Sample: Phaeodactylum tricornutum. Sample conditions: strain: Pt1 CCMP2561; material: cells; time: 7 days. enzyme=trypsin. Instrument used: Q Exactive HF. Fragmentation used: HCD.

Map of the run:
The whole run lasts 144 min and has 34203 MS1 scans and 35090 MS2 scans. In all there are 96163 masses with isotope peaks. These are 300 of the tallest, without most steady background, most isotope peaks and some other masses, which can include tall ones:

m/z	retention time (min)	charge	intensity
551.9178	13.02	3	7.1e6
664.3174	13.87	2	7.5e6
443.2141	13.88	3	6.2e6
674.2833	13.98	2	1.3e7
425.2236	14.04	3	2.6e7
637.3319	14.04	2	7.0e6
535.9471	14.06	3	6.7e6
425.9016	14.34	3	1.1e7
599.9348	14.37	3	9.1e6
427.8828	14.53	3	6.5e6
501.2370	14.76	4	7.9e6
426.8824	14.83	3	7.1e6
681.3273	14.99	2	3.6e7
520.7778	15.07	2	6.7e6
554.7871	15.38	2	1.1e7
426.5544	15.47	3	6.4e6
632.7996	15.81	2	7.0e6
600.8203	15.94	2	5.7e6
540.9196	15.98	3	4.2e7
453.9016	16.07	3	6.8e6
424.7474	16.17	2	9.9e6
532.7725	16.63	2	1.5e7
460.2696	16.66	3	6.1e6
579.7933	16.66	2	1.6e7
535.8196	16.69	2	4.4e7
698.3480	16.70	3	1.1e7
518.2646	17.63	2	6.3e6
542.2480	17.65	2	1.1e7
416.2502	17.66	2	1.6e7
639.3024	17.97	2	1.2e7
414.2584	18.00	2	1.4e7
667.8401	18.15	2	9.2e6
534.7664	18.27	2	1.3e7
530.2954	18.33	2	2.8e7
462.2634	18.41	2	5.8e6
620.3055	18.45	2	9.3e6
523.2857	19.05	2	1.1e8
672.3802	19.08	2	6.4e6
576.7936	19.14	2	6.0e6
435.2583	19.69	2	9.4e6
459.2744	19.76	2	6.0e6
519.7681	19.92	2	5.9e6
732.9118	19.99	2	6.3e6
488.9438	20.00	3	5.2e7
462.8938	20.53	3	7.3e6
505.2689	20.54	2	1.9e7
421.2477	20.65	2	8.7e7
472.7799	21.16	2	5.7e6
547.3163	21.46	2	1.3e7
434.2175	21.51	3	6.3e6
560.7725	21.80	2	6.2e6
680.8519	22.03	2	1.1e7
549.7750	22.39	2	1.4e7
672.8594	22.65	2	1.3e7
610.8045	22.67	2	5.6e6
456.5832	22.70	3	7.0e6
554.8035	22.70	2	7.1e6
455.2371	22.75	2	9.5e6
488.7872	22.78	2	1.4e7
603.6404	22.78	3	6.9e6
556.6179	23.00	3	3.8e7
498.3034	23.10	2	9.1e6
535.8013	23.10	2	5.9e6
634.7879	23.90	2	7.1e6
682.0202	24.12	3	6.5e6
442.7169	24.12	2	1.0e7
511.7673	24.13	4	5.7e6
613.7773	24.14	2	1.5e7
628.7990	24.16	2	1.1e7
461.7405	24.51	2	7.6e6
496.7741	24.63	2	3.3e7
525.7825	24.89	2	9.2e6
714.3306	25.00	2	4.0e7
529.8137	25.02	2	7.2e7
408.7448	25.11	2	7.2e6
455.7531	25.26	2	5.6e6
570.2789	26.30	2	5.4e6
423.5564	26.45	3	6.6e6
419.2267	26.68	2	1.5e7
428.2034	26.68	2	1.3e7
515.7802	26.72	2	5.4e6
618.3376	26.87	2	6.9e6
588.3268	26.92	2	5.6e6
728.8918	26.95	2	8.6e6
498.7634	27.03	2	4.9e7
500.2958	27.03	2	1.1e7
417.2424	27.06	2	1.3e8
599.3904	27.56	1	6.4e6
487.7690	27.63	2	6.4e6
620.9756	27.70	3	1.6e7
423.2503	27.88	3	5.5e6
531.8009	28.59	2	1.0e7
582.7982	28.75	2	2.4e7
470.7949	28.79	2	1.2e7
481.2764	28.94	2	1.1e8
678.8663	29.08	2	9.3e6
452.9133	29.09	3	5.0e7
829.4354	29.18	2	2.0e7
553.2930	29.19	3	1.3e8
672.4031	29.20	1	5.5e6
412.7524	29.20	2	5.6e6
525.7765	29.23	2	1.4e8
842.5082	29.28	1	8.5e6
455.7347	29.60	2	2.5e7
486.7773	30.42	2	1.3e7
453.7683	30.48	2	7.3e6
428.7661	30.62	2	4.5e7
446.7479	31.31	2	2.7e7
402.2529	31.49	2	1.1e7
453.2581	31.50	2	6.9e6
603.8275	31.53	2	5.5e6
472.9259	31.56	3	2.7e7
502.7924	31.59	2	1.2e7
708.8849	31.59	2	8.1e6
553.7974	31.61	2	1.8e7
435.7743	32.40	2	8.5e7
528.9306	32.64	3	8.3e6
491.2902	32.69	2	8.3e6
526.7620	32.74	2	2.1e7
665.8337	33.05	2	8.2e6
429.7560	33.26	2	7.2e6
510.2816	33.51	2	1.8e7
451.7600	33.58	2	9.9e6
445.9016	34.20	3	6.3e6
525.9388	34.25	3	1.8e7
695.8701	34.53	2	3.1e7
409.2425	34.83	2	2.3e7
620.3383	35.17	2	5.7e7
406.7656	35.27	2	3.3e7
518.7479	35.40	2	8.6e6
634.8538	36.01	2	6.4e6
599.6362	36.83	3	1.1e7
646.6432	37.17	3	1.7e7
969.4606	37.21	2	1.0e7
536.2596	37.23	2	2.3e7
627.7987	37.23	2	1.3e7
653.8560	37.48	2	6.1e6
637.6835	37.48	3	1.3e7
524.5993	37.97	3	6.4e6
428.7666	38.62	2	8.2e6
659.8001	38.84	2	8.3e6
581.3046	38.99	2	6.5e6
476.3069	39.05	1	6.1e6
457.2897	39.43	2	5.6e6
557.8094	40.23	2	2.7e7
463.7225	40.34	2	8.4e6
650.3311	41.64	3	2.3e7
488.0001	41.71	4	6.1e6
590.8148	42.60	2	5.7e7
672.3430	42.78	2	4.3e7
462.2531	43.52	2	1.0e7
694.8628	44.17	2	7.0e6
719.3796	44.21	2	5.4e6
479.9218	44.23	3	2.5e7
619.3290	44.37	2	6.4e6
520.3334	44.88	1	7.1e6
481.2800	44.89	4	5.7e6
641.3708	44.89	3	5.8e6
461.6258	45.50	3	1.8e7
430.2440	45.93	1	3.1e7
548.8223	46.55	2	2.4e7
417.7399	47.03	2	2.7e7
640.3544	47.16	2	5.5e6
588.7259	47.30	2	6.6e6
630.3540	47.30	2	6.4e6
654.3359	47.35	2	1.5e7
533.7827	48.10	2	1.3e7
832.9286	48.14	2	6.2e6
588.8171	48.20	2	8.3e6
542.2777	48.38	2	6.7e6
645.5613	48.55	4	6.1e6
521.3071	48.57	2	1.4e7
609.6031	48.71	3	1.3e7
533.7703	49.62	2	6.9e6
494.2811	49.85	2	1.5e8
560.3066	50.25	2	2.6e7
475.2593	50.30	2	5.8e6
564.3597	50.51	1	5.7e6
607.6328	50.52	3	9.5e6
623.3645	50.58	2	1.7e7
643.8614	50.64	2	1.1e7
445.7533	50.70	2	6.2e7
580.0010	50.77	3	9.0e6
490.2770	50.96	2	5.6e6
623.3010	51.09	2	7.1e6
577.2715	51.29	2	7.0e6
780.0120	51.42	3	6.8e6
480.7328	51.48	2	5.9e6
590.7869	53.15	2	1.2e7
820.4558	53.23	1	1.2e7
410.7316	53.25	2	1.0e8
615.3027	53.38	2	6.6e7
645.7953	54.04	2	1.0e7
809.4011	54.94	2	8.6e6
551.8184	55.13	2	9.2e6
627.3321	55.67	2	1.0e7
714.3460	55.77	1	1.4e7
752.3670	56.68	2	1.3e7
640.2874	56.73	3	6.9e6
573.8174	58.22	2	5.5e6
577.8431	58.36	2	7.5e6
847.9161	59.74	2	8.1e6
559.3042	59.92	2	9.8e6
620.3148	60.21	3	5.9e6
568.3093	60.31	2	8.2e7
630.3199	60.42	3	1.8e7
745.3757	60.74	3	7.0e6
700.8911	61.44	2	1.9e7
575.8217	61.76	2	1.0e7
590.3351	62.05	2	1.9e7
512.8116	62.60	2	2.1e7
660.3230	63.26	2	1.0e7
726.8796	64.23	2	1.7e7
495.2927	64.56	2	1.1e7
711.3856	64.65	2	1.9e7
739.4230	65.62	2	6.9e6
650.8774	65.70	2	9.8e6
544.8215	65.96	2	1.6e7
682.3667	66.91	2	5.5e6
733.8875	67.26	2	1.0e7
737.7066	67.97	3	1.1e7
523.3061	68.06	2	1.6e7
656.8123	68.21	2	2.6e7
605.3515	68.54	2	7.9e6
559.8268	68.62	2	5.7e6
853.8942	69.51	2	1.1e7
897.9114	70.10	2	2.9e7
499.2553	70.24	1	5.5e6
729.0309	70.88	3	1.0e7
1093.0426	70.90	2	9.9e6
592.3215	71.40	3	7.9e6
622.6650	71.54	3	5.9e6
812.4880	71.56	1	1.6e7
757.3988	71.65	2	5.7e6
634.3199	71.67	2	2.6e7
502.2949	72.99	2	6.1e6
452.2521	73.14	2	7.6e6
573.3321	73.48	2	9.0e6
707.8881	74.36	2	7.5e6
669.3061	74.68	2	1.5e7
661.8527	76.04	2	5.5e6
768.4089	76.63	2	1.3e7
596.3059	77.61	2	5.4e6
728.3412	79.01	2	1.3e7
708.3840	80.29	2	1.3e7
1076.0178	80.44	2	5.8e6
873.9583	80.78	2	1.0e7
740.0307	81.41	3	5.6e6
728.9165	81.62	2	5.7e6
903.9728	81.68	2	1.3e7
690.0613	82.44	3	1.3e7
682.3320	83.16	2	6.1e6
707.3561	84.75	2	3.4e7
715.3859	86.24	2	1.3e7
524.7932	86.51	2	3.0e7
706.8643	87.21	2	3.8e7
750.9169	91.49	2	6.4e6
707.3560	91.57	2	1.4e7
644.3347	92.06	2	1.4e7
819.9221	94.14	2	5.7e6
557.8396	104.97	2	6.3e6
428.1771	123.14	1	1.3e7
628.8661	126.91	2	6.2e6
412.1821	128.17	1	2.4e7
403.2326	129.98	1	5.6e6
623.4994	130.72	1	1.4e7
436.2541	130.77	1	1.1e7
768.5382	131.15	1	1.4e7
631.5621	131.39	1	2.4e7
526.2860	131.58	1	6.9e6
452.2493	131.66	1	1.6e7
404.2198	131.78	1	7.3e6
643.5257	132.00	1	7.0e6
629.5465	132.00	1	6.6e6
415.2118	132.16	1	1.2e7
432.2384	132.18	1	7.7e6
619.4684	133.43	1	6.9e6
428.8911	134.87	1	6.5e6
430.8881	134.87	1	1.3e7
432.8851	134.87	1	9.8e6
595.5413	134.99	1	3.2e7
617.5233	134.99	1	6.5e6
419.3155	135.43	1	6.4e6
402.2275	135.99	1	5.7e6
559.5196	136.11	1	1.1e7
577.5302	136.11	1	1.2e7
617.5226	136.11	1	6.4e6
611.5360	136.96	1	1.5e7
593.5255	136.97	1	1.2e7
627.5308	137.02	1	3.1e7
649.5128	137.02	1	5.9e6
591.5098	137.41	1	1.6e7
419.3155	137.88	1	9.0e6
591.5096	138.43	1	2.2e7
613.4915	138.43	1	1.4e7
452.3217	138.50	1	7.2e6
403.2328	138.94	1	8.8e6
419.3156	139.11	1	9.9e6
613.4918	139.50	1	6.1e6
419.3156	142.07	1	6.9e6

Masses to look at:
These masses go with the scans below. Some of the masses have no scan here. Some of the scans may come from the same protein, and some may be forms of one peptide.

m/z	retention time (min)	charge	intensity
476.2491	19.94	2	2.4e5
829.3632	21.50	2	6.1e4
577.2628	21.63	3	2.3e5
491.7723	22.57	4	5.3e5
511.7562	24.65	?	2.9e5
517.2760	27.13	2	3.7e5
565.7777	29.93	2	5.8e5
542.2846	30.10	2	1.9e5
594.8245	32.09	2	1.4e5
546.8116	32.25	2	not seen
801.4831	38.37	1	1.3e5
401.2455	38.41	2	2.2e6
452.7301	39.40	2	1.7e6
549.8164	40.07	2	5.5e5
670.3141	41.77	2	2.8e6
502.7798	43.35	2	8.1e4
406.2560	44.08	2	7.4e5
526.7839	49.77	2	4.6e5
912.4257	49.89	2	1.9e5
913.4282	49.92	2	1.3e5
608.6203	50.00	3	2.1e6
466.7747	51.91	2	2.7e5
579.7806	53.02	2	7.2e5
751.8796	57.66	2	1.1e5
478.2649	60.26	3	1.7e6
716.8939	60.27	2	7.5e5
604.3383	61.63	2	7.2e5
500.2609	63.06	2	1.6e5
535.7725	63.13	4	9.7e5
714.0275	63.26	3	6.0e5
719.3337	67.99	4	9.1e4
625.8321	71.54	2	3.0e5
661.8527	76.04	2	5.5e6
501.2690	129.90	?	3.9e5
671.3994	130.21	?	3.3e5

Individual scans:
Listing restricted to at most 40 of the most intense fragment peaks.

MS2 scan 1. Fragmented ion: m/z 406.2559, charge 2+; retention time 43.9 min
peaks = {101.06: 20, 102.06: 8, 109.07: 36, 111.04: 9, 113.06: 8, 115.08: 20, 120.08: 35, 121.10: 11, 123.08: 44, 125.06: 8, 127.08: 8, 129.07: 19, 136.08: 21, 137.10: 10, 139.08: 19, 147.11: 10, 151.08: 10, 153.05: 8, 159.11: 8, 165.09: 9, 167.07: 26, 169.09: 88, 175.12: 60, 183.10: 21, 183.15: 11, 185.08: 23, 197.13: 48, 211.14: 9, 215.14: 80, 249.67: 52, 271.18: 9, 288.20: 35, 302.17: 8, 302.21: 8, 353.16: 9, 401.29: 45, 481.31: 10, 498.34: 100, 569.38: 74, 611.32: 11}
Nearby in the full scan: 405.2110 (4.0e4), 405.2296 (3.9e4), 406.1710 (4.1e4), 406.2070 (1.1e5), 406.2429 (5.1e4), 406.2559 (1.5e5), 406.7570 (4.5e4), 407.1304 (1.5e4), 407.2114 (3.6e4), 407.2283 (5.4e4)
Peak assignments: y(1) +R (175.12), y(2) +L (288.20), y(3) +L (401.29), y(4) +P (498.34), y(4)^2 (249.67), y(5) +A (569.38), y(2)-NH3 (271.18), y(4)-NH3 (481.31), a(1) (102.06), a(2) (215.14), int. PL-CO (183.15), int. PL (211.14)
Sequence: EIAPLLR
How sure: 99%

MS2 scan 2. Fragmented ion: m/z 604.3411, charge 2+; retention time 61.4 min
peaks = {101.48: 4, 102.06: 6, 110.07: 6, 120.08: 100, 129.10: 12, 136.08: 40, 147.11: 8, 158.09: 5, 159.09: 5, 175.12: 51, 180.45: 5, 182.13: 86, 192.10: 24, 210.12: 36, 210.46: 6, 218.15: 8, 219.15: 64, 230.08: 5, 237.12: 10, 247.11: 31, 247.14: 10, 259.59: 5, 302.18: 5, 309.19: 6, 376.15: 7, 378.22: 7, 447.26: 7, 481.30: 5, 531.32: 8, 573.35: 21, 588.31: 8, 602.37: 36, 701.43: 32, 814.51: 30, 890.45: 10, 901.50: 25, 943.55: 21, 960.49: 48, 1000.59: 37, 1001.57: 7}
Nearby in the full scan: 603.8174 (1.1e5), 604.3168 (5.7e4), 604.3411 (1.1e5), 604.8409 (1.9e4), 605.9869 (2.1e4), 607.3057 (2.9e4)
Peak assignments: y(1) +R (175.12), y(5) (531.32), y(6) +A (602.37), y(7) +V (701.43), y(8) +L (814.51), y(9) +E (943.55), y(1)-NH3 (158.09), b(2)-H2O (247.11), b(3)-H2O (376.15), b(5)-H2O (588.31), a(2) (237.12), immonium E (102.06), immonium Y (136.08)
Sequence: YTELVASLGVR
How sure: 90%

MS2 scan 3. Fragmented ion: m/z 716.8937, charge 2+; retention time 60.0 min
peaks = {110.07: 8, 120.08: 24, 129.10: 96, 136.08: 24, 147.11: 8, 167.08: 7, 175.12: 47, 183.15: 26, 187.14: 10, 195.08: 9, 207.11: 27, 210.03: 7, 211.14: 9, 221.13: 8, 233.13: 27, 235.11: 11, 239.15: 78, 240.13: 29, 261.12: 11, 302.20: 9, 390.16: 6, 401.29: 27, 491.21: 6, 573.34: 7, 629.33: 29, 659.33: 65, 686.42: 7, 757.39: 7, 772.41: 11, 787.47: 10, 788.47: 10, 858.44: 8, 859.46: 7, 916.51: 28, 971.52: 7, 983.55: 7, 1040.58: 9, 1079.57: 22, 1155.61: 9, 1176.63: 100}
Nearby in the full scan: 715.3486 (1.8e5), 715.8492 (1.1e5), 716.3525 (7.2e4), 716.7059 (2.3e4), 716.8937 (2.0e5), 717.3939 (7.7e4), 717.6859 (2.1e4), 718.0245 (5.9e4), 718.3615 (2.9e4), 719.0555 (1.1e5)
Peak assignments: y(1) +R (175.12), y(3) +LI (401.29), y(5) +GD (573.34), y(6) +I (686.42), y(7) +T (787.47), y(8) +E (916.51), y(9) +Y (1079.57), y(10) +P (1176.63), b(2)-H2O (239.15), b(2)-NH3 (240.13), int. PY-CO (233.13), int. PY (261.12), int. PYE (390.16), int. PYET (491.21), immonium Y (136.08)
Sequence: QKPYETIGDLIR
How sure: 99%

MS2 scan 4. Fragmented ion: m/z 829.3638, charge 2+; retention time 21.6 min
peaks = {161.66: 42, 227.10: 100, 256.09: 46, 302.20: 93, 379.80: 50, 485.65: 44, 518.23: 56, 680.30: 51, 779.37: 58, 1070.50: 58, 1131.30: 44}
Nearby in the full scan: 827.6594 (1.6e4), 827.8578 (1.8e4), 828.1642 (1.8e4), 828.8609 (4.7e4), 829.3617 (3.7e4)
Peak assignments: y(6) (680.30), y(7) +V (779.37), y(9) +YQ (1070.50), b(3)-H2O (256.09), int. PEYQ (518.23)
Sequence: DTGSPEYQVAGM[Oxidation]TER with an M+1 precursor
How sure: 60%

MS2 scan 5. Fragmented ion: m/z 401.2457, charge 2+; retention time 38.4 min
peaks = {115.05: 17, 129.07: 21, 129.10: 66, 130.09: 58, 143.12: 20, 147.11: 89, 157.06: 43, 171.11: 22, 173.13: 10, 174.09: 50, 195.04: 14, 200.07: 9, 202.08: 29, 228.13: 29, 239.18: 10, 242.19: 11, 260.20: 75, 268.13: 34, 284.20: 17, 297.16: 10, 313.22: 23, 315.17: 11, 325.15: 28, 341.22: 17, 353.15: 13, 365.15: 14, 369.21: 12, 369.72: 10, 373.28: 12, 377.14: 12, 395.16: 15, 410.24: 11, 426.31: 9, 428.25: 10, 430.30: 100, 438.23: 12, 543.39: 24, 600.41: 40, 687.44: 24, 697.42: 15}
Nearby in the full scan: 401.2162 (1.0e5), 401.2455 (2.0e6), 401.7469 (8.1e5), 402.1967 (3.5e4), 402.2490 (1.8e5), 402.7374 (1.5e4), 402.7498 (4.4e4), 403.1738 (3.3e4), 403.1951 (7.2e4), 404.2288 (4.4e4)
Peak assignments: y(1) +K (147.11), y(2) +L (260.20), y(3) +L (373.28), y(4) +G (430.30), y(5) +L (543.39), y(6) +G (600.41), y(7) +S (687.44), b(2) +NS (202.08), y(1)-H2O (129.10), y(1)-NH3 (130.09), y(2)-H2O (242.19), a(2) (174.09), int. GL-CO (143.12), int. GL (171.11), int. GLG (228.13), int. LGL (284.20), int. SGLG (315.17), int. GLGL (341.22)
Sequence: NSGLGLLK
How sure: 99%

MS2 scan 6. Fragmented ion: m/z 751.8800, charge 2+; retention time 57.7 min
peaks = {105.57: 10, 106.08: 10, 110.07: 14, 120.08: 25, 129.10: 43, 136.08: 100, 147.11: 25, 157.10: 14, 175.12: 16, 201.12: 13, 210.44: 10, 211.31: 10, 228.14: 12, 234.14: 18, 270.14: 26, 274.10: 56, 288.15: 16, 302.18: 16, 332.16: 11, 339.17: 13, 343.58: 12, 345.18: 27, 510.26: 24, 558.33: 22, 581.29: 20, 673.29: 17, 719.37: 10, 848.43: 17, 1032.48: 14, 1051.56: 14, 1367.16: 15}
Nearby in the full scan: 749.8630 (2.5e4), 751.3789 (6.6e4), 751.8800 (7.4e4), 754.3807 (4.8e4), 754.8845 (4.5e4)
Peak assignments: y(1) +K (147.11), y(2) +S (234.14), y(4) +FE (510.26), y(5) +A (581.29), y(10) (1051.56), b(3) +SSL (288.15), y(1)-H2O (129.10), y(3)-H2O (345.18), y(7)-H2O (719.37), b(3)-H2O (270.14), int. GV (157.10), int. SL (201.12), immonium F (120.08), immonium Y (136.08)
Sequence: SSLYSVQGVAFESK with an M+1 precursor
How sure: 90%

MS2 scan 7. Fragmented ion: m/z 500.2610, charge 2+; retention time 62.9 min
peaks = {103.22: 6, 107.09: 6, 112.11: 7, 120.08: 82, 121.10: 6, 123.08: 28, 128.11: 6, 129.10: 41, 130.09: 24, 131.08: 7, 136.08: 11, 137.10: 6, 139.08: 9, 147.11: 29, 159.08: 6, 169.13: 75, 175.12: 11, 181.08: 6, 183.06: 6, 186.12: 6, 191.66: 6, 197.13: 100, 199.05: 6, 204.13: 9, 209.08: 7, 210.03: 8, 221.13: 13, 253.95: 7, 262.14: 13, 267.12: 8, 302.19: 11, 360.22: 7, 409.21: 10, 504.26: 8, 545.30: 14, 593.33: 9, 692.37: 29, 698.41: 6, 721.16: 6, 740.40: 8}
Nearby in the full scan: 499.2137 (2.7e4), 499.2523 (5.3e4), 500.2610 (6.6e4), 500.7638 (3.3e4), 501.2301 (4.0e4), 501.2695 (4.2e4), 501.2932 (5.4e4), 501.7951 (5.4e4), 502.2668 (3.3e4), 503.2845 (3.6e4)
Peak assignments: y(1) +K (147.11), y(2) +D (262.14), y(3) +F (409.21), y(5) +AL (593.33), y(6) +F (740.40), b(2) +AS (159.08), y(1)-H2O (129.10), y(1)-NH3 (130.09), a(2) (131.08), immonium F (120.08)
Sequence: ASTFALFDK
How sure: 99%

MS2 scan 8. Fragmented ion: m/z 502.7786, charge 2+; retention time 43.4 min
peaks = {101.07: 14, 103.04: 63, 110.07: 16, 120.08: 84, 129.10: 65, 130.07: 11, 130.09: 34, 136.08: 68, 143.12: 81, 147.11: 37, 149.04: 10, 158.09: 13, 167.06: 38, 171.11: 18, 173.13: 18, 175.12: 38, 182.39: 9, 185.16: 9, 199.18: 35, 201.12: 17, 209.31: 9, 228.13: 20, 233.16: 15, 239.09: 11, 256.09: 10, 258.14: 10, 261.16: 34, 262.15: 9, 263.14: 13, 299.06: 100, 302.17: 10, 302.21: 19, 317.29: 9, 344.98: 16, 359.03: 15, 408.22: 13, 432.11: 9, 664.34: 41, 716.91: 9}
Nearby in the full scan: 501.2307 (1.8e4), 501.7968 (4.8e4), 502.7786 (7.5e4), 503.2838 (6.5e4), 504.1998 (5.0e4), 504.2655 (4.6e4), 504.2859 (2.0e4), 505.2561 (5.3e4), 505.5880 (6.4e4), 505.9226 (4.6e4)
Peak assignments: y(1) +K (147.11), y(3) +GG (261.16), y(4) +F (408.22), y(7) +GAQ (664.34), b(2) +GL (171.11), b(3) +G (228.13), y(1)-H2O (129.10), y(1)-NH3 (130.09), a(2) (143.12), immonium Q (101.07), immonium F (120.08)
Sequence: GLGIGAQFGGK
How sure: 90%

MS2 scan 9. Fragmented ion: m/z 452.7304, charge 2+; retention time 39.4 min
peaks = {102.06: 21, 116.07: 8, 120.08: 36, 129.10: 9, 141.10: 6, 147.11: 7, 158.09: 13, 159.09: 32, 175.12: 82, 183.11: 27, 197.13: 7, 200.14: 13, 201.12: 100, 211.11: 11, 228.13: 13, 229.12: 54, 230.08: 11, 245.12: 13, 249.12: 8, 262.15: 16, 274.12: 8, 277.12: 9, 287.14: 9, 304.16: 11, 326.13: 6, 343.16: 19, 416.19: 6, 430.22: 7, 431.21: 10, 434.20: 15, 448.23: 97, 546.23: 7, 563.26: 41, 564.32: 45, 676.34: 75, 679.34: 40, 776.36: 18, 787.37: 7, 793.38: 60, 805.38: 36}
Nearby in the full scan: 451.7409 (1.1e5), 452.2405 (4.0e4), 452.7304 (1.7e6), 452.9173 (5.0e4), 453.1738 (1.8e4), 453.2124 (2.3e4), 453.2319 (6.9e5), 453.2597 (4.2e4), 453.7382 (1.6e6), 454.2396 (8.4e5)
Peak assignments: y(1) +R (175.12), y(2) +S (262.15), y(3) +W (448.23), y(4) +D (563.26), y(5) +I (676.34), y(6) +E (805.38), b(2) +VE (229.12), y(1)-NH3 (158.09), y(2)-NH3 (245.12), y(3)-H2O (430.22), y(3)-NH3 (431.21), y(4)-NH3 (546.23), b(2)-H2O (211.11), a(2) (201.12), int. WS (274.12), immonium E (102.06), immonium W (159.09)
Sequence: VEIDWSR
How sure: 99%

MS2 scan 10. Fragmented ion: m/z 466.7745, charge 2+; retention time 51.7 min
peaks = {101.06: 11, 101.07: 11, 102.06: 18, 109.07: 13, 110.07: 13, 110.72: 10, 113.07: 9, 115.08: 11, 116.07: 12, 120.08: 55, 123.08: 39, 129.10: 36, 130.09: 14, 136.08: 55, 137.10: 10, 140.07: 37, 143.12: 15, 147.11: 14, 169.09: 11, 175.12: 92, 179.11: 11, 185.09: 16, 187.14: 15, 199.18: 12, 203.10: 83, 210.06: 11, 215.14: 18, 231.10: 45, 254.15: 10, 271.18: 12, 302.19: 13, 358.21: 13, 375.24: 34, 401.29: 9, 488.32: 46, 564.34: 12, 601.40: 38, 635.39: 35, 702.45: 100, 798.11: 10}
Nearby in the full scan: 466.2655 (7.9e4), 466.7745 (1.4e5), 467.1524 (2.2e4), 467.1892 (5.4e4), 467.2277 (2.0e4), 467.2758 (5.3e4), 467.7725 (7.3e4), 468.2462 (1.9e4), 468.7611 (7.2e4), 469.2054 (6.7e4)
Peak assignments: y(1) +R (175.12), y(3) +SL (375.24), y(4) +L (488.32), y(5) +L (601.40), y(6) +T (702.45), b(2) +TE (231.10), y(2)-NH3 (271.18), y(3)-NH3 (358.21), a(2) (203.10), int. TL-CO (187.14), int. TL (215.14), immonium E (102.06)
Sequence: TETLLSLR
How sure: 99%

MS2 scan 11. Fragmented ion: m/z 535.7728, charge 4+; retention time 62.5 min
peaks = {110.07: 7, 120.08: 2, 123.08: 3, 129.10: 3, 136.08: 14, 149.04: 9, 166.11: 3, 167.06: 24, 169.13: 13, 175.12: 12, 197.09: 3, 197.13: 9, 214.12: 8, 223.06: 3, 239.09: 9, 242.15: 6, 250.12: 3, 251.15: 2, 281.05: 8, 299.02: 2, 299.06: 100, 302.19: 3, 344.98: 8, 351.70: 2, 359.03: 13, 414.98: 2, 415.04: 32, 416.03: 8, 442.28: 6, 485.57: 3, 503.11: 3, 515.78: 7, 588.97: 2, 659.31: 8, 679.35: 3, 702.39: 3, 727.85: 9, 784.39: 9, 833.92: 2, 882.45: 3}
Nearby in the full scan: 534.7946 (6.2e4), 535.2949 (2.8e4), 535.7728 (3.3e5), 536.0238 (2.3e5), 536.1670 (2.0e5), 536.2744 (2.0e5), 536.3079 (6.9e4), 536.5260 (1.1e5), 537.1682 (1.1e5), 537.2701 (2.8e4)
Peak assignments: y(1) +R (175.12), y(2)^2 +R (166.11), y(5) +EIE (702.39), y(5)^2 (351.70), y(10)^2 (659.31), y(11)^2 +H (727.85), y(11)^3 (485.57), y(12)^2 +I (784.39), y(13)^2 +V (833.92), y(14)^2 +P (882.45), b(2) +VN (214.12), b(2)-NH3 (197.09), immonium H (110.07), immonium Y (136.08)
Sequence: VNYPVIHEEIEDEIERR
How sure: 99%

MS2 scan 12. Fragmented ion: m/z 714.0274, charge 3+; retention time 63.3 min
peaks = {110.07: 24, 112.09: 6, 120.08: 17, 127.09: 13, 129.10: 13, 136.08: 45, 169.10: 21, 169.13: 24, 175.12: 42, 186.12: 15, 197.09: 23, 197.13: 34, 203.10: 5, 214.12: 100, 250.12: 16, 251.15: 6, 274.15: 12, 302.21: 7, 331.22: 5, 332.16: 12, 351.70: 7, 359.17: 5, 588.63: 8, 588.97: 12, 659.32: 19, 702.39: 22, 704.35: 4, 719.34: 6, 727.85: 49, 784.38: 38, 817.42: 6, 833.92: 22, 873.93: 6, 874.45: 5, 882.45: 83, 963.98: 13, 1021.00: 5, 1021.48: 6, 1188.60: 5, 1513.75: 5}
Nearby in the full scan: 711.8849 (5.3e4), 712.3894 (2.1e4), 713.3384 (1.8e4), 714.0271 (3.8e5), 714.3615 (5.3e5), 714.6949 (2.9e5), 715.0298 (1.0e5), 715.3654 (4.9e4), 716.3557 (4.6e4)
The same neutral mass as scan 11, at another charge. Recurring here: that scan's y(1), y(5), y(5)^2, y(10)^2, y(11)^2, y(12)^2, y(13)^2 and y(14)^2.
Peak assignments: y(1) +R (175.12), y(2) +R (331.22), y(5) +EIE (702.39), y(5)^2 (351.70), y(6) +D (817.42), y(9) +EIE (1188.60), y(10)^2 +E (659.32), y(11)^2 +H (727.85), y(12)^2 +I (784.38), y(13)^2 +V (833.92), y(14)^2 +P (882.45), y(14)^3 (588.63), y(15)^2 +Y (963.98), y(16)^2 +N (1021.00), b(2) +VN (214.12), y(11)-NH3^2 (719.34), y(14)-NH3^2 (873.93), b(2)-NH3 (197.09), b(3)-H2O (359.17), a(2) (186.12), int. PV-CO (169.13), int. PV (197.13), int. IH (251.15), immonium H (110.07), immonium R-NH3 (112.09), immonium Y (136.08), y(14)^3 iso1 (588.97)
Sequence: VNYPVIHEEIEDEIERR
How sure: 99%

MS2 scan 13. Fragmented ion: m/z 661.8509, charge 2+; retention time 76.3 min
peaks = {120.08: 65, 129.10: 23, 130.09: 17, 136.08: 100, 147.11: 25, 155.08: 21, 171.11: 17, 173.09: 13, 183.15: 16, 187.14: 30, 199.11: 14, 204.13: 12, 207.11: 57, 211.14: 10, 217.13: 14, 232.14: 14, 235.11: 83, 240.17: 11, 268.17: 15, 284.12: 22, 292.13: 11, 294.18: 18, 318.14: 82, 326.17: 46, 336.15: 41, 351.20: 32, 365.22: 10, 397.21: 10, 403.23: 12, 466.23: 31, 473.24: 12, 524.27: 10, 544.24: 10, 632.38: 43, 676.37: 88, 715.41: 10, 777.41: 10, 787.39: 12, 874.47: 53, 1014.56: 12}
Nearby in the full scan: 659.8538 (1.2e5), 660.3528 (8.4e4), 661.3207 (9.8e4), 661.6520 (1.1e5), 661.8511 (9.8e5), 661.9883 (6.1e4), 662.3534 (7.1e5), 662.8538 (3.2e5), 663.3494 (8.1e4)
Peak assignments: y(1) +K (147.11), y(2) +G (204.13), y(3) +F (351.20), y(4) +D (466.23), y(6) +PI (676.37), y(7) +T (777.41), y(8) +P (874.47), b(2) +YA (235.11), b(3) +T (336.15), y(1)-H2O (129.10), y(1)-NH3 (130.09), b(3)-H2O (318.14), a(2) (207.11), int. AT-H2O (155.08), int. PT-CO (171.11), int. AT (173.09), int. LP-CO (183.15), int. PT (199.11), int. LP (211.14), int. PID (326.17), int. PIDF (473.24), int. PTPID (524.27), immonium F (120.08), immonium Y (136.08)
Sequence: YATLPTPIDFGK
How sure: 99%

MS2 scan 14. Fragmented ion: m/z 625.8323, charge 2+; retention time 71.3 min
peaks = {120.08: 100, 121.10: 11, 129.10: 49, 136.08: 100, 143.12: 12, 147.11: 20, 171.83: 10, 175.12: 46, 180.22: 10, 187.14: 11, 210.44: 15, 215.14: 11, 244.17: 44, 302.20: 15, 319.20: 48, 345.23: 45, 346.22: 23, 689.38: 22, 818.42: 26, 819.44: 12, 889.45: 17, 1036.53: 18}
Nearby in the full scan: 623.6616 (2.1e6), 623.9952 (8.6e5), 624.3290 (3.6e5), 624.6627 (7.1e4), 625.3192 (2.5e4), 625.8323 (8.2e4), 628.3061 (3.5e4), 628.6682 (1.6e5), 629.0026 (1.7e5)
Peak assignments: y(1) +R (175.12), y(6) (689.38), y(7) +E (818.42), y(8) +A (889.45), y(9) +F (1036.53), b(2) +LT (215.14), a(2) (187.14), immonium F (120.08)
Sequence: LTFAEGC[Carbamidomethyl]ALLR
How sure: 99%

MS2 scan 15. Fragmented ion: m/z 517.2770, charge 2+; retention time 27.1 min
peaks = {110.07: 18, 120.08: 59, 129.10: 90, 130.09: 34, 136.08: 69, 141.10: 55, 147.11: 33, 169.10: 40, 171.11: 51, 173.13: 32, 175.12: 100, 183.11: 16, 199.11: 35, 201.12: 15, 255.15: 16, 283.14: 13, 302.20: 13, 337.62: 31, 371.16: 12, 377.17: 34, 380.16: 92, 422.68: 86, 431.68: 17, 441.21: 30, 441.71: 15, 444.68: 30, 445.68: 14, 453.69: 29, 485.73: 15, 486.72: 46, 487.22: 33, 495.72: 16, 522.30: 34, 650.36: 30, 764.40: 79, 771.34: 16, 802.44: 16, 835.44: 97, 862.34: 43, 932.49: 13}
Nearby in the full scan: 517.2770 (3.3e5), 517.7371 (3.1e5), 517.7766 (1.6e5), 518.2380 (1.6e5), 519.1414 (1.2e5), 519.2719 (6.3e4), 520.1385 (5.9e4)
Peak assignments: y(1) +R (175.12), y(4) +SIF (522.30), y(5) +Q (650.36), y(6) +N (764.40), y(7) +A (835.44), y(8) +P (932.49), b(2) +TP (199.11), a(2) (171.11), int. PAN (283.14), immonium F (120.08)
Sequence: TPANQSIFR
How sure: 99%

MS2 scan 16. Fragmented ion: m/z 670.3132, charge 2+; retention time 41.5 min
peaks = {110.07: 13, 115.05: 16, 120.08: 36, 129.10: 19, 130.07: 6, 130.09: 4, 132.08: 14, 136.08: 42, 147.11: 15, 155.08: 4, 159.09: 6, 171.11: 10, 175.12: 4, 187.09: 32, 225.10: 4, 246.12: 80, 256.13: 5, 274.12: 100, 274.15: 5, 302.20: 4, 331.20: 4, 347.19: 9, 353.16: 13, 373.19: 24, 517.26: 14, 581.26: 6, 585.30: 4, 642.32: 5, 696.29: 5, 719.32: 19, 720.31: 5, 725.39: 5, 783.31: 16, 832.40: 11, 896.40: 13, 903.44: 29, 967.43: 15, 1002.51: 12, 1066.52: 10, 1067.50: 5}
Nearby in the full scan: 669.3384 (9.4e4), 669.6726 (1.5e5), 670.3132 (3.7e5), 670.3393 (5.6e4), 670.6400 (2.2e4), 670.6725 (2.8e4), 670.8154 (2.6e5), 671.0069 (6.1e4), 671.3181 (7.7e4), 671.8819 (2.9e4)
Peak assignments: y(1) +K (147.11), y(3) +AE (347.19), y(5) +SM[Oxidation] (581.26), y(6) +D (696.29), y(7) +S (783.31), y(8) +L (896.40), y(9) +A (967.43), y(10) +V (1066.52), b(2) +SW (274.12), b(3) +V (373.19), y(1)-H2O (129.10), y(1)-NH3 (130.09), y(5)-CH4SO (517.26), y(7)-CH4SO (719.32), y(8)-CH4SO (832.40), y(9)-CH4SO (903.44), y(10)-CH4SO (1002.51), a(2) (246.12), int. VA (171.11), immonium W (159.09)
Sequence: SWVALSDSM[Oxidation]AEK
How sure: 99%

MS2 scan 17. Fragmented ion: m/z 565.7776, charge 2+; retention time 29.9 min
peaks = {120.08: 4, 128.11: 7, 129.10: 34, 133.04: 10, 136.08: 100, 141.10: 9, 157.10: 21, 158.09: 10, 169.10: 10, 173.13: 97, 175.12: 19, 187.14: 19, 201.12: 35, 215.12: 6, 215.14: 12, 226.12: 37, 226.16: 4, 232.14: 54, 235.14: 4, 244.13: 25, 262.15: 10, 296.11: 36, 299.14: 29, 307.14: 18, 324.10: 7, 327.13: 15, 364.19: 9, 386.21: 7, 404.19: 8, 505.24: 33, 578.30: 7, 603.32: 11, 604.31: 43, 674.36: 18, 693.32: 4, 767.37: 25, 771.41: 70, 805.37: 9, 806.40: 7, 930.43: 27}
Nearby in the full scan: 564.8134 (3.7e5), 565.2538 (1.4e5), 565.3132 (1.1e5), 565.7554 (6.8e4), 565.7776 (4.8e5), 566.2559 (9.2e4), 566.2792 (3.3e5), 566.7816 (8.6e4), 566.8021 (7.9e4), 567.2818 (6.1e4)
Peak assignments: y(1) +R (175.12), y(2) +G (232.14), y(4) +GD (404.19), y(5) +T (505.24), y(6) +V (604.31), y(7) +Y (767.37), y(8) +Y (930.43), b(2) +SI (201.12), b(3) +Y (364.19), y(1)-NH3 (158.09), y(2)-NH3 (215.12), a(2) (173.13), int. YY-CO (299.14), int. YY (327.13), immonium Y (136.08)
Sequence: SIYYVTGDGR
How sure: 99%
Apparently also in the isolation window: GVSLPAGSVGAGR/2 at m/z 564.31, with b(2) (157.10), b(3) (244.13), y(7) (603.32), y(8) (674.36), y(9) (771.41)

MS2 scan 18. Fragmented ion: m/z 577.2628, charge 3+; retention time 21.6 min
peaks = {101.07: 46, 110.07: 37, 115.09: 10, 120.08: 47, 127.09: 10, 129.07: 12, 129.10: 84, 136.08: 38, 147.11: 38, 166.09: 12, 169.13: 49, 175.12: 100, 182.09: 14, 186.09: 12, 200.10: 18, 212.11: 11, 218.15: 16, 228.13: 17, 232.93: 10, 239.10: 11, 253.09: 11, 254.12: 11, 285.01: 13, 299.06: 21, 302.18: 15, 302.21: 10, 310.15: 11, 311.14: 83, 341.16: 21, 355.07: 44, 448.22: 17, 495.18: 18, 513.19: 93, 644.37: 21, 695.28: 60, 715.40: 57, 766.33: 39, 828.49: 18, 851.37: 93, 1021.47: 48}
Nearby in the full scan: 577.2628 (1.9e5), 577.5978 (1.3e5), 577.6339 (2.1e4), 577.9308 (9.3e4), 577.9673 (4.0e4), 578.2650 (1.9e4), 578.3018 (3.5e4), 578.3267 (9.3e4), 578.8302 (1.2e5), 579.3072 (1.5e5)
Peak assignments: y(1) +R (175.12), y(4) +SAD (448.22), y(6) +SC[Carbamidomethyl] (695.28), y(8) +GV (851.37), y(10) +GI (1021.47), b(5) (513.19), b(8) +PVG (766.33), b(5)-H2O (495.18), int. GIG (228.13), immonium H (110.07)
Sequence: HGASC[Carbamidomethyl]PVGIGVSC[Carbamidomethyl]SADR
How sure: 90%

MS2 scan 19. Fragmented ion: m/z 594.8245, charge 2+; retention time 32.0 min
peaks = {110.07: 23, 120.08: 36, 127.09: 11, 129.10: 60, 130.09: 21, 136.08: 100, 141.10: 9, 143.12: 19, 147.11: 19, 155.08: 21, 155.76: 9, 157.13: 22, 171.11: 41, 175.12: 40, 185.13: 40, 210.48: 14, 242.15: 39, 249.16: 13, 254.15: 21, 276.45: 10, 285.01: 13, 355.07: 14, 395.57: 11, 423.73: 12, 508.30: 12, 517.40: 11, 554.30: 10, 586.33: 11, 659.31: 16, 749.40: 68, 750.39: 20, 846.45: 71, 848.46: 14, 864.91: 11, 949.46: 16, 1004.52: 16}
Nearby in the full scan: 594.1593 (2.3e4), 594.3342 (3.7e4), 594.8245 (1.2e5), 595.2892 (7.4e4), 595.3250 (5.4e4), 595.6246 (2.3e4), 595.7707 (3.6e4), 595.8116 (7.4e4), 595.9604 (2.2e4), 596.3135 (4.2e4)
Peak assignments: y(1) +R (175.12), y(6) (749.40), y(7) +P (846.45), y(7)^2 (423.73), y(9) +SA (1004.52), b(2) +LA (185.13), b(3)-H2O (254.15), a(2) (157.13)
Sequence: LASAPTVC[Carbamidomethyl]TLR
How sure: 90%

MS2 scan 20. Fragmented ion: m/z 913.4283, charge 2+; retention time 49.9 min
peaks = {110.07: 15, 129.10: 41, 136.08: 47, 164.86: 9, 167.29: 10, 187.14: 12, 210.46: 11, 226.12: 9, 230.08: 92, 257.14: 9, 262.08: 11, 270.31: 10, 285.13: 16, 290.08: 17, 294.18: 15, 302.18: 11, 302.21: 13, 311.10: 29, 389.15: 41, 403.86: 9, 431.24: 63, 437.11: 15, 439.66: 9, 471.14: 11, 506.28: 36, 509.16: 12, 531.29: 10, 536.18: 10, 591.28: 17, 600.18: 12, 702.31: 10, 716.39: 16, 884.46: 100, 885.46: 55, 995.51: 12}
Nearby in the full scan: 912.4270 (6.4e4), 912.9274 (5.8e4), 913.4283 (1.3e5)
Peak assignments: y(2) +FK (294.18), y(3) +H (431.24), y(8) (884.46), b(2) +YM[Oxidation] (311.10), b(3) +C[Carbamidomethyl] (471.14), b(4) +E (600.18), y(1)-H2O (129.10), y(9)-NH3 (995.51), b(4)-CH4SO (536.18), int. C[Carbamidomethyl]EV (389.15), int. M[Oxidation]C[Carbamidomethyl]E (437.11), int. PGEAVH (591.28), immonium H (110.07), immonium Y (136.08)
Sequence: YM[Oxidation]C[Carbamidomethyl]EVLQPGEAVHFK with an M+2 precursor
How sure: 90%

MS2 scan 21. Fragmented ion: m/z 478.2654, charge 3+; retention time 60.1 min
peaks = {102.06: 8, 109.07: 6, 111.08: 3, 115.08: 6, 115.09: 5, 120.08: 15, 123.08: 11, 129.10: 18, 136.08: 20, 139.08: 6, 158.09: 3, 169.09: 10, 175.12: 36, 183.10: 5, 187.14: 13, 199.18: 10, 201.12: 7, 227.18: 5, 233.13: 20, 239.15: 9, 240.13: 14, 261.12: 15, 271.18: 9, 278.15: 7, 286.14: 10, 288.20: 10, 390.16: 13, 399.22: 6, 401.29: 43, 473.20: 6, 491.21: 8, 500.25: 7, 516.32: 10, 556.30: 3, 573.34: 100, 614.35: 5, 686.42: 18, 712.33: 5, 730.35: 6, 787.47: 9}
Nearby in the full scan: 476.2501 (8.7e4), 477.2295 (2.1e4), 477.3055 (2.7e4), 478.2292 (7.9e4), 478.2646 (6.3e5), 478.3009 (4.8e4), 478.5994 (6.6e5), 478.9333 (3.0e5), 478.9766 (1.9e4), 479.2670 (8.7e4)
The same neutral mass as scan 3, at another charge and at about the same time. Shared peaks include scan 3's y(1), y(3), y(5), y(6) and y(7).
Peak assignments: y(1) +R (175.12), y(2) +I (288.20), y(3) +L (401.29), y(4) +D (516.32), y(5) +G (573.34), y(6) +I (686.42), y(7) +T (787.47), y(1)-NH3 (158.09), y(2)-NH3 (271.18), y(5)-NH3 (556.30), b(2)-H2O (239.15), b(2)-NH3 (240.13), b(2)-H2O^2 (120.08), b(4)-NH3 (500.25), b(6)-NH3 (730.35), int. LI-CO (199.18), int. LI (227.18), int. PY-CO (233.13), int. PY (261.12), int. IGD (286.14), int. PYE (390.16), int. PYET (491.21), immonium E (102.06), immonium Y (136.08)
Sequence: QKPYETIGDLIR
How sure: 99%

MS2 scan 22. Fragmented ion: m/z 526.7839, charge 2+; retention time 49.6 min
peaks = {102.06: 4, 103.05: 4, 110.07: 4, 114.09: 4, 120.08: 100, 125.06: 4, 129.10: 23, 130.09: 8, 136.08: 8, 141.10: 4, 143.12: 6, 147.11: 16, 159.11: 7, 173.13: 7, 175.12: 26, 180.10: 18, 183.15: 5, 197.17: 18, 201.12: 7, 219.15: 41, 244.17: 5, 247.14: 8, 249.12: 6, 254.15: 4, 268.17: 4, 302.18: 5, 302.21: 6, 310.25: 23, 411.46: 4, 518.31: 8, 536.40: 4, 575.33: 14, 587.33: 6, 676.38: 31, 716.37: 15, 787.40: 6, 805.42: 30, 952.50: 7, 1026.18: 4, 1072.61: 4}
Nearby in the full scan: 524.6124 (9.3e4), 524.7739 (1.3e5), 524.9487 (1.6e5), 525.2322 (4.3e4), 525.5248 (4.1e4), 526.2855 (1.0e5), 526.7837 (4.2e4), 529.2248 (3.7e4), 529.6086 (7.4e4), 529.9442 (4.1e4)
Peak assignments: y(1) +R (175.12), y(4) +PVF (518.31), y(5) +G (575.33), y(6) +T (676.38), y(7) +E (805.42), y(8) +F (952.50), b(2) +VF (247.14), a(2) (219.15), int. GPV (254.15), immonium E (102.06), immonium F (120.08)
Sequence: VFETGPVFR with an M+1 precursor
How sure: 99%

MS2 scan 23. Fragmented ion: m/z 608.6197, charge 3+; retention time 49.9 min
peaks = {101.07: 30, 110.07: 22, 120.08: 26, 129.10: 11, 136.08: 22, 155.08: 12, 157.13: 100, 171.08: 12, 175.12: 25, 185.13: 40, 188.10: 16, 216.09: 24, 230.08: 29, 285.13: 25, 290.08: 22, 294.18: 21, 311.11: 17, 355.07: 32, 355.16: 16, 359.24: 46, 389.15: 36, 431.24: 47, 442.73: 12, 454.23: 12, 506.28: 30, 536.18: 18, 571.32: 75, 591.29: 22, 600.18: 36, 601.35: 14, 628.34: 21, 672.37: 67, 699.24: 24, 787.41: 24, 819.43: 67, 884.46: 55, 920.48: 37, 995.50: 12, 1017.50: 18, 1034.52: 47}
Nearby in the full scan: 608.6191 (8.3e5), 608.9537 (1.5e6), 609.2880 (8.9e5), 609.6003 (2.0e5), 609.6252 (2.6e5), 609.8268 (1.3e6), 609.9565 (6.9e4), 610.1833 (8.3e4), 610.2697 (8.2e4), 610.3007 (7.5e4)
Peak assignments: y(2) +FK (294.18), y(3) +H (431.24), y(5) +AV (601.35), y(7) +GE (787.41), y(8) +P (884.46), y(8)^2 (442.73), b(2) +YM[Oxidation] (311.11), b(4) +C[Carbamidomethyl]E (600.18), b(5) +V (699.24), y(1)-H2O (129.10), y(9)-NH3 (995.50), b(4)-CH4SO (536.18), int. PGEA (355.16), int. C[Carbamidomethyl]EV (389.15), int. PGEAV (454.23), int. PGEAVH (591.29), immonium Q (101.07), immonium H (110.07), immonium F (120.08), immonium Y (136.08)
Sequence: YM[Oxidation]C[Carbamidomethyl]EVLQPGEAVHFK
How sure: 99%

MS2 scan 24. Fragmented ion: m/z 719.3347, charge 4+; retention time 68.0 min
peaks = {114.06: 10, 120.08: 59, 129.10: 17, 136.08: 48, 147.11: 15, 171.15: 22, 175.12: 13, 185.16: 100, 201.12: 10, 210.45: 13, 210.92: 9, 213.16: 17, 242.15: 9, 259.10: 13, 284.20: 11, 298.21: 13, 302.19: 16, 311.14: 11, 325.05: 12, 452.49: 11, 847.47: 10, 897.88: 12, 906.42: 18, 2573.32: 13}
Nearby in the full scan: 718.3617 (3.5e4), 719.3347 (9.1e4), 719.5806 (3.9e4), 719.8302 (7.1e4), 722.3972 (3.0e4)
Peak assignments: none made
Sequence: unidentified

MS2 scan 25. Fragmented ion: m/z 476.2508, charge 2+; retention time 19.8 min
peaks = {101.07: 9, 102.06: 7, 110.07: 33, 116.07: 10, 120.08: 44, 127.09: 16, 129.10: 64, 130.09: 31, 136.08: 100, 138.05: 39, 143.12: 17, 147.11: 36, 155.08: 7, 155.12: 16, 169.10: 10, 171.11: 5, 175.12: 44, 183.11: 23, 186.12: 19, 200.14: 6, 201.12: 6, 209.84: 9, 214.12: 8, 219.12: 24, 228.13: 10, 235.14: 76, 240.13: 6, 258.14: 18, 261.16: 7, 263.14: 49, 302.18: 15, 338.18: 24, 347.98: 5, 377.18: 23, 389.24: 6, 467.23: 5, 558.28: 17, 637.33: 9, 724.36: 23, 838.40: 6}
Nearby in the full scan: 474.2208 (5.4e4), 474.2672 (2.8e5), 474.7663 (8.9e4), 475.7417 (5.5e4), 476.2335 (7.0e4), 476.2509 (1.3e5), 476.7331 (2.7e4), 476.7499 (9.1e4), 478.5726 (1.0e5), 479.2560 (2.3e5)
Peak assignments: y(1) +R (175.12), y(2) +Y (338.18), y(3) +E (467.23), y(5) +GI (637.33), y(6) +S (724.36), y(7) +N (838.40), b(2) +LN (228.13), a(2) (200.14), int. SGI-H2O (240.13), int. SGI (258.14), immonium E (102.06), immonium Y (136.08)
Sequence: LNSGIEYR
How sure: 90%

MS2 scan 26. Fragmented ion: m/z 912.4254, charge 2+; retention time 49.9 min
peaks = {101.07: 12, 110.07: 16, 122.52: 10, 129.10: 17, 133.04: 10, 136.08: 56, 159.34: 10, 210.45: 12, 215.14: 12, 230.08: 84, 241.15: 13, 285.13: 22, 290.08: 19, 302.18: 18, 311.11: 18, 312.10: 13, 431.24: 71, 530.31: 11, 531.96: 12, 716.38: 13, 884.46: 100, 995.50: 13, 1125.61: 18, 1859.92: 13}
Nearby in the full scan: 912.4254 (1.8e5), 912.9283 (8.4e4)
The same neutral mass as scan 23, at another charge and at about the same time. Recurring here: that scan's b(2), y(3) and y(8).
Peak assignments: y(3) +HFK (431.24), y(4) +V (530.31), y(8) (884.46), y(10) +LQ (1125.61), b(2) +YM[Oxidation] (311.11), y(1)-H2O (129.10), y(9)-NH3 (995.50), int. HF (285.13), int. C[Carbamidomethyl]E (290.08), immonium Q (101.07), immonium H (110.07), immonium C(cam) (133.04), immonium Y (136.08)
Sequence: YM[Oxidation]C[Carbamidomethyl]EVLQPGEAVHFK
How sure: 90%

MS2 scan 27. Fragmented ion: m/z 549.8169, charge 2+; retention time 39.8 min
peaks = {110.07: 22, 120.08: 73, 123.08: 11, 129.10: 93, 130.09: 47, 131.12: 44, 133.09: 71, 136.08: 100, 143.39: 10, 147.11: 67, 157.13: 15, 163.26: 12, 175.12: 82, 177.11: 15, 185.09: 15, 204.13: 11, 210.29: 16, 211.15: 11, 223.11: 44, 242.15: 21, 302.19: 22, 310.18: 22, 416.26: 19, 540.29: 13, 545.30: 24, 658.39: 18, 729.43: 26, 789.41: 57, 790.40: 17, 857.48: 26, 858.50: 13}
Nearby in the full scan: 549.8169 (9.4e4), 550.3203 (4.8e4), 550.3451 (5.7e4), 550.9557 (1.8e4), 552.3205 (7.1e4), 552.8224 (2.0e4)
Peak assignments: y(1) +R (175.12), y(4) +ALG (416.26), y(5) +E (545.30), y(6) +L (658.39), y(7) +A (729.43), y(8) +Q (857.48), b(2) +LQ (242.15)
Sequence: LQQALEALGR
How sure: 99%

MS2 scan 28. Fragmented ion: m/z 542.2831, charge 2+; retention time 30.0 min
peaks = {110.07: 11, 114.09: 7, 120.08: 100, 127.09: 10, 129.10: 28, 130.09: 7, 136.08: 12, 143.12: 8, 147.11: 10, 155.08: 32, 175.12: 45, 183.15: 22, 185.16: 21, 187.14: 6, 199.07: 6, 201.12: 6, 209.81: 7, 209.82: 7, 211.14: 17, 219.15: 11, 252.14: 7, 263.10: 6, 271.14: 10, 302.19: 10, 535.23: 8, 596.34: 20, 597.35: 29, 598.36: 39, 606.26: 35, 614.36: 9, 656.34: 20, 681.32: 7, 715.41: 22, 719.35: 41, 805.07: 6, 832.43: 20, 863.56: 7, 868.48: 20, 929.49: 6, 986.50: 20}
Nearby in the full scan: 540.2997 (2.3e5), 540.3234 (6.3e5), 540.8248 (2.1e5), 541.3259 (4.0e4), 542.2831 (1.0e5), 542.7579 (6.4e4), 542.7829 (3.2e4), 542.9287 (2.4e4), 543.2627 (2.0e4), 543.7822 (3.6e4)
Peak assignments: y(1) +R (175.12), y(4) +AC[Carbamidomethyl]E (535.23), y(5) +A (606.26), y(6) +L (719.35), y(7) +L (832.43), y(8) +P (929.49), y(9) +G (986.50), b(2) +PG (155.08), b(3) +P (252.14), a(2) (127.09)
Sequence: PGPLLAAC[Carbamidomethyl]ER
How sure: 99%

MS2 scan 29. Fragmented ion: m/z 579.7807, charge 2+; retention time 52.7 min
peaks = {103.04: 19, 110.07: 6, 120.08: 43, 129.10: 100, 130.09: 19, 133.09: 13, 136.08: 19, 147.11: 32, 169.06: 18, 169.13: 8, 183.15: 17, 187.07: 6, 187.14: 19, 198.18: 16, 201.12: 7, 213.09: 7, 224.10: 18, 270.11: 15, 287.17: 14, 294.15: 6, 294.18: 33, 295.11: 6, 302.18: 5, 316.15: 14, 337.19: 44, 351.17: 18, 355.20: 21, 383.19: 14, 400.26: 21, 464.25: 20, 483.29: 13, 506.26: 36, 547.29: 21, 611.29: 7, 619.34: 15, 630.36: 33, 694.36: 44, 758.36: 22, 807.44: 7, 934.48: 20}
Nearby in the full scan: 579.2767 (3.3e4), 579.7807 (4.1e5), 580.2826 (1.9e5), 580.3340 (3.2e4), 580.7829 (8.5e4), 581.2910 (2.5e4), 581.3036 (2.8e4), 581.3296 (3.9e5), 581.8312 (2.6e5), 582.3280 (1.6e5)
Peak assignments: y(1) +K (147.11), y(2) +M[Oxidation] (294.15), y(3) +G (351.17), y(4) +L (464.25), y(5) +M[Oxidation] (611.29), y(6) +F (758.36), b(2) +EG (187.07), y(1)-H2O (129.10), y(1)-NH3 (130.09), y(3)-CH4SO (287.17), y(4)-CH4SO (400.26), y(5)-CH4SO (547.29), y(6)-CH4SO (694.36), y(7)-CH4SO (807.44), y(9)-H2O^2 (506.26), b(2)-H2O (169.06), b(3)-H2O (270.11), b(4)-H2O (383.19), immonium F (120.08)
Sequence: EGTIFM[Oxidation]LGM[Oxidation]K
How sure: 99%

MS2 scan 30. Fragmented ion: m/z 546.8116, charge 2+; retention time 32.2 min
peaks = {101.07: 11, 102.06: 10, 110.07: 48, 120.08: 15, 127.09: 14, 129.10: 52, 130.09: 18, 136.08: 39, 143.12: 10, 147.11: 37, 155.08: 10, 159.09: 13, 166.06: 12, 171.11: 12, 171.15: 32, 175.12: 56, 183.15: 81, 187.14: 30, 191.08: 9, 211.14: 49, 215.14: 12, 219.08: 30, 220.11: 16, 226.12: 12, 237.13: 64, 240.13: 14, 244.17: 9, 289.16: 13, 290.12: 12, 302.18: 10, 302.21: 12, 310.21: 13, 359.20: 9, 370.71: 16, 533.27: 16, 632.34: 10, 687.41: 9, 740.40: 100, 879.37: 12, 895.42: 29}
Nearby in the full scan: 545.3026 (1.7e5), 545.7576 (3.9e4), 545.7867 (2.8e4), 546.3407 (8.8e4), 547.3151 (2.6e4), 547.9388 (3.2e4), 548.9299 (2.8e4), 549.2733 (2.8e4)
Peak assignments: y(1) +R (175.12), y(3) +PS (359.20), y(7) (740.40), y(7)^2 (370.71), b(3) +AAP (240.13)
Sequence: AAPLPGNLPSR
How sure: 50%

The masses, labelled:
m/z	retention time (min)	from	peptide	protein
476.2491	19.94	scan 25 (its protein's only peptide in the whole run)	LNSGIEYR	Sm domain-containing protein (A0A8J9X496) (rests on one peptide)
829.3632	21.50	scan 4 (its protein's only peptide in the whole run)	DTGSPEYQVAGM[Oxidation]TER with an M+1 precursor (uncertain)	30S ribosomal protein S15 (A0A8J9SE91), if the peptide is right (rests on one peptide)
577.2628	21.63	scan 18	HGASC[Carbamidomethyl]PVGIGVSC[Carbamidomethyl]SADR	FUM1
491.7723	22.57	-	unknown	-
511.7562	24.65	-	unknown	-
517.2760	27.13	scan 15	TPANQSIFR	aspartate--tRNA ligase (A0A8J9TF93)
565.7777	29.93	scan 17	SIYYVTGDGR	HSP90
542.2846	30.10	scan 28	PGPLLAAC[Carbamidomethyl]ER	Peptidase M20 dimerisation domain-containing protein (A0A8J9X2R5)
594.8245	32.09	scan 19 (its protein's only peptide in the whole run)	LASAPTVC[Carbamidomethyl]TLR	Fungal lipase-type domain-containing protein (B5Y4J7) (rests on one peptide)
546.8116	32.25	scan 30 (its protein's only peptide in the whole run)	AAPLPGNLPSR (only a guess)	DNA polymerase delta subunit 3 (B5Y3K4), if the peptide is right (rests on one peptide)
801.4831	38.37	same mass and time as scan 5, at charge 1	NSGLGLLK	Thioredoxin domain-containing protein (A0A8J9T430)
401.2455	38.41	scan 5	NSGLGLLK	Thioredoxin domain-containing protein (A0A8J9T430)
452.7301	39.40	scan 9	VEIDWSR	Uncharacterized protein (B7G9C2)
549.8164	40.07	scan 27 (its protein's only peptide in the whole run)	LQQALEALGR	Vta1/callose synthase N-terminal domain-containing protein (B7G3K0) (rests on one peptide)
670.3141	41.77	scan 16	SWVALSDSM[Oxidation]AEK	Uncharacterized protein (B7G9C2)
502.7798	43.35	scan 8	GLGIGAQFGGK	FUM1
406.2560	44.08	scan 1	EIAPLLR	HSP90
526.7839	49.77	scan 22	VFETGPVFR with an M+1 precursor	aspartate--tRNA ligase (A0A8J9TF93)
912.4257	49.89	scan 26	YM[Oxidation]C[Carbamidomethyl]EVLQPGEAVHFK	cytochrome-b5 reductase (A0A8J9TCR6)
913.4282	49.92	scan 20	YM[Oxidation]C[Carbamidomethyl]EVLQPGEAVHFK with an M+2 precursor	cytochrome-b5 reductase (A0A8J9TCR6)
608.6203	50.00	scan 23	YM[Oxidation]C[Carbamidomethyl]EVLQPGEAVHFK	cytochrome-b5 reductase (A0A8J9TCR6)
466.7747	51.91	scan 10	TETLLSLR	Peptidase M20 dimerisation domain-containing protein (A0A8J9X2R5)
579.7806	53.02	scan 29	EGTIFM[Oxidation]LGM[Oxidation]K	a variant or close relative of Annexin (A0A8J9TVY7)
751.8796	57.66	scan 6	SSLYSVQGVAFESK with an M+1 precursor	aspartate--tRNA ligase (A0A8J9TF93)
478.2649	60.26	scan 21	QKPYETIGDLIR	Annexin (A0A8J9TVY7)
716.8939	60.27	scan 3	QKPYETIGDLIR	Annexin (A0A8J9TVY7)
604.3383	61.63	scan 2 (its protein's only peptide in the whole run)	YTELVASLGVR	30S ribosomal protein S15 (A0A8J9SE91) (rests on one peptide)
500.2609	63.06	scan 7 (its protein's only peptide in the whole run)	ASTFALFDK	Uncharacterized protein (A0A8J9S5P4) (rests on one peptide)
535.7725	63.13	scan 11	VNYPVIHEEIEDEIERR	Uncharacterized protein (B7G9C2)
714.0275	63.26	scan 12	VNYPVIHEEIEDEIERR	Uncharacterized protein (B7G9C2)
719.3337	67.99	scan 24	unknown	-
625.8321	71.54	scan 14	LTFAEGC[Carbamidomethyl]ALLR	aspartate--tRNA ligase (A0A8J9TF93)
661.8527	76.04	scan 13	YATLPTPIDFGK	Uncharacterized protein (B7G9C2)
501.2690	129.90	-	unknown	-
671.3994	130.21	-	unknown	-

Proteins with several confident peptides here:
- Scans 1 and 17: 2 peptides of Heat shock protein Hsp90 (HSP90, B7GEF7). These scans cover residues 477-483 and 509-518 of its 780 residues.
- Scans 3, 21 and 29: 2 peptides of Annexin (PTTT1_LOCUS43876, A0A8J9TVY7) or of its close relatives.
- Scans 6, 14, 15 and 22: 4 peptides of aspartate--tRNA ligase (PTTT1_LOCUS7921, A0A8J9TF93). These scans cover residues 139-152, 266-274, 343-351 and 424-434 of its 579 residues.
- Scans 8 and 18: 2 peptides of fumarate hydratase (FUM1, B7FWX5). These scans cover residues 308-318 and 332-348 of its 567 residues.
- Scans 9, 11, 12, 13 and 16: 4 peptides of Uncharacterized protein (PHATRDRAFT_49053, B7G9C2). These scans cover residues 56-62, 80-103 and 185-201 of its 688 residues.
- Scans 10 and 28: 2 peptides of Peptidase M20 dimerisation domain-containing protein (PTTT1_LOCUS24389, A0A8J9X2R5). These scans cover residues 181-190 and 267-274 of its 397 residues.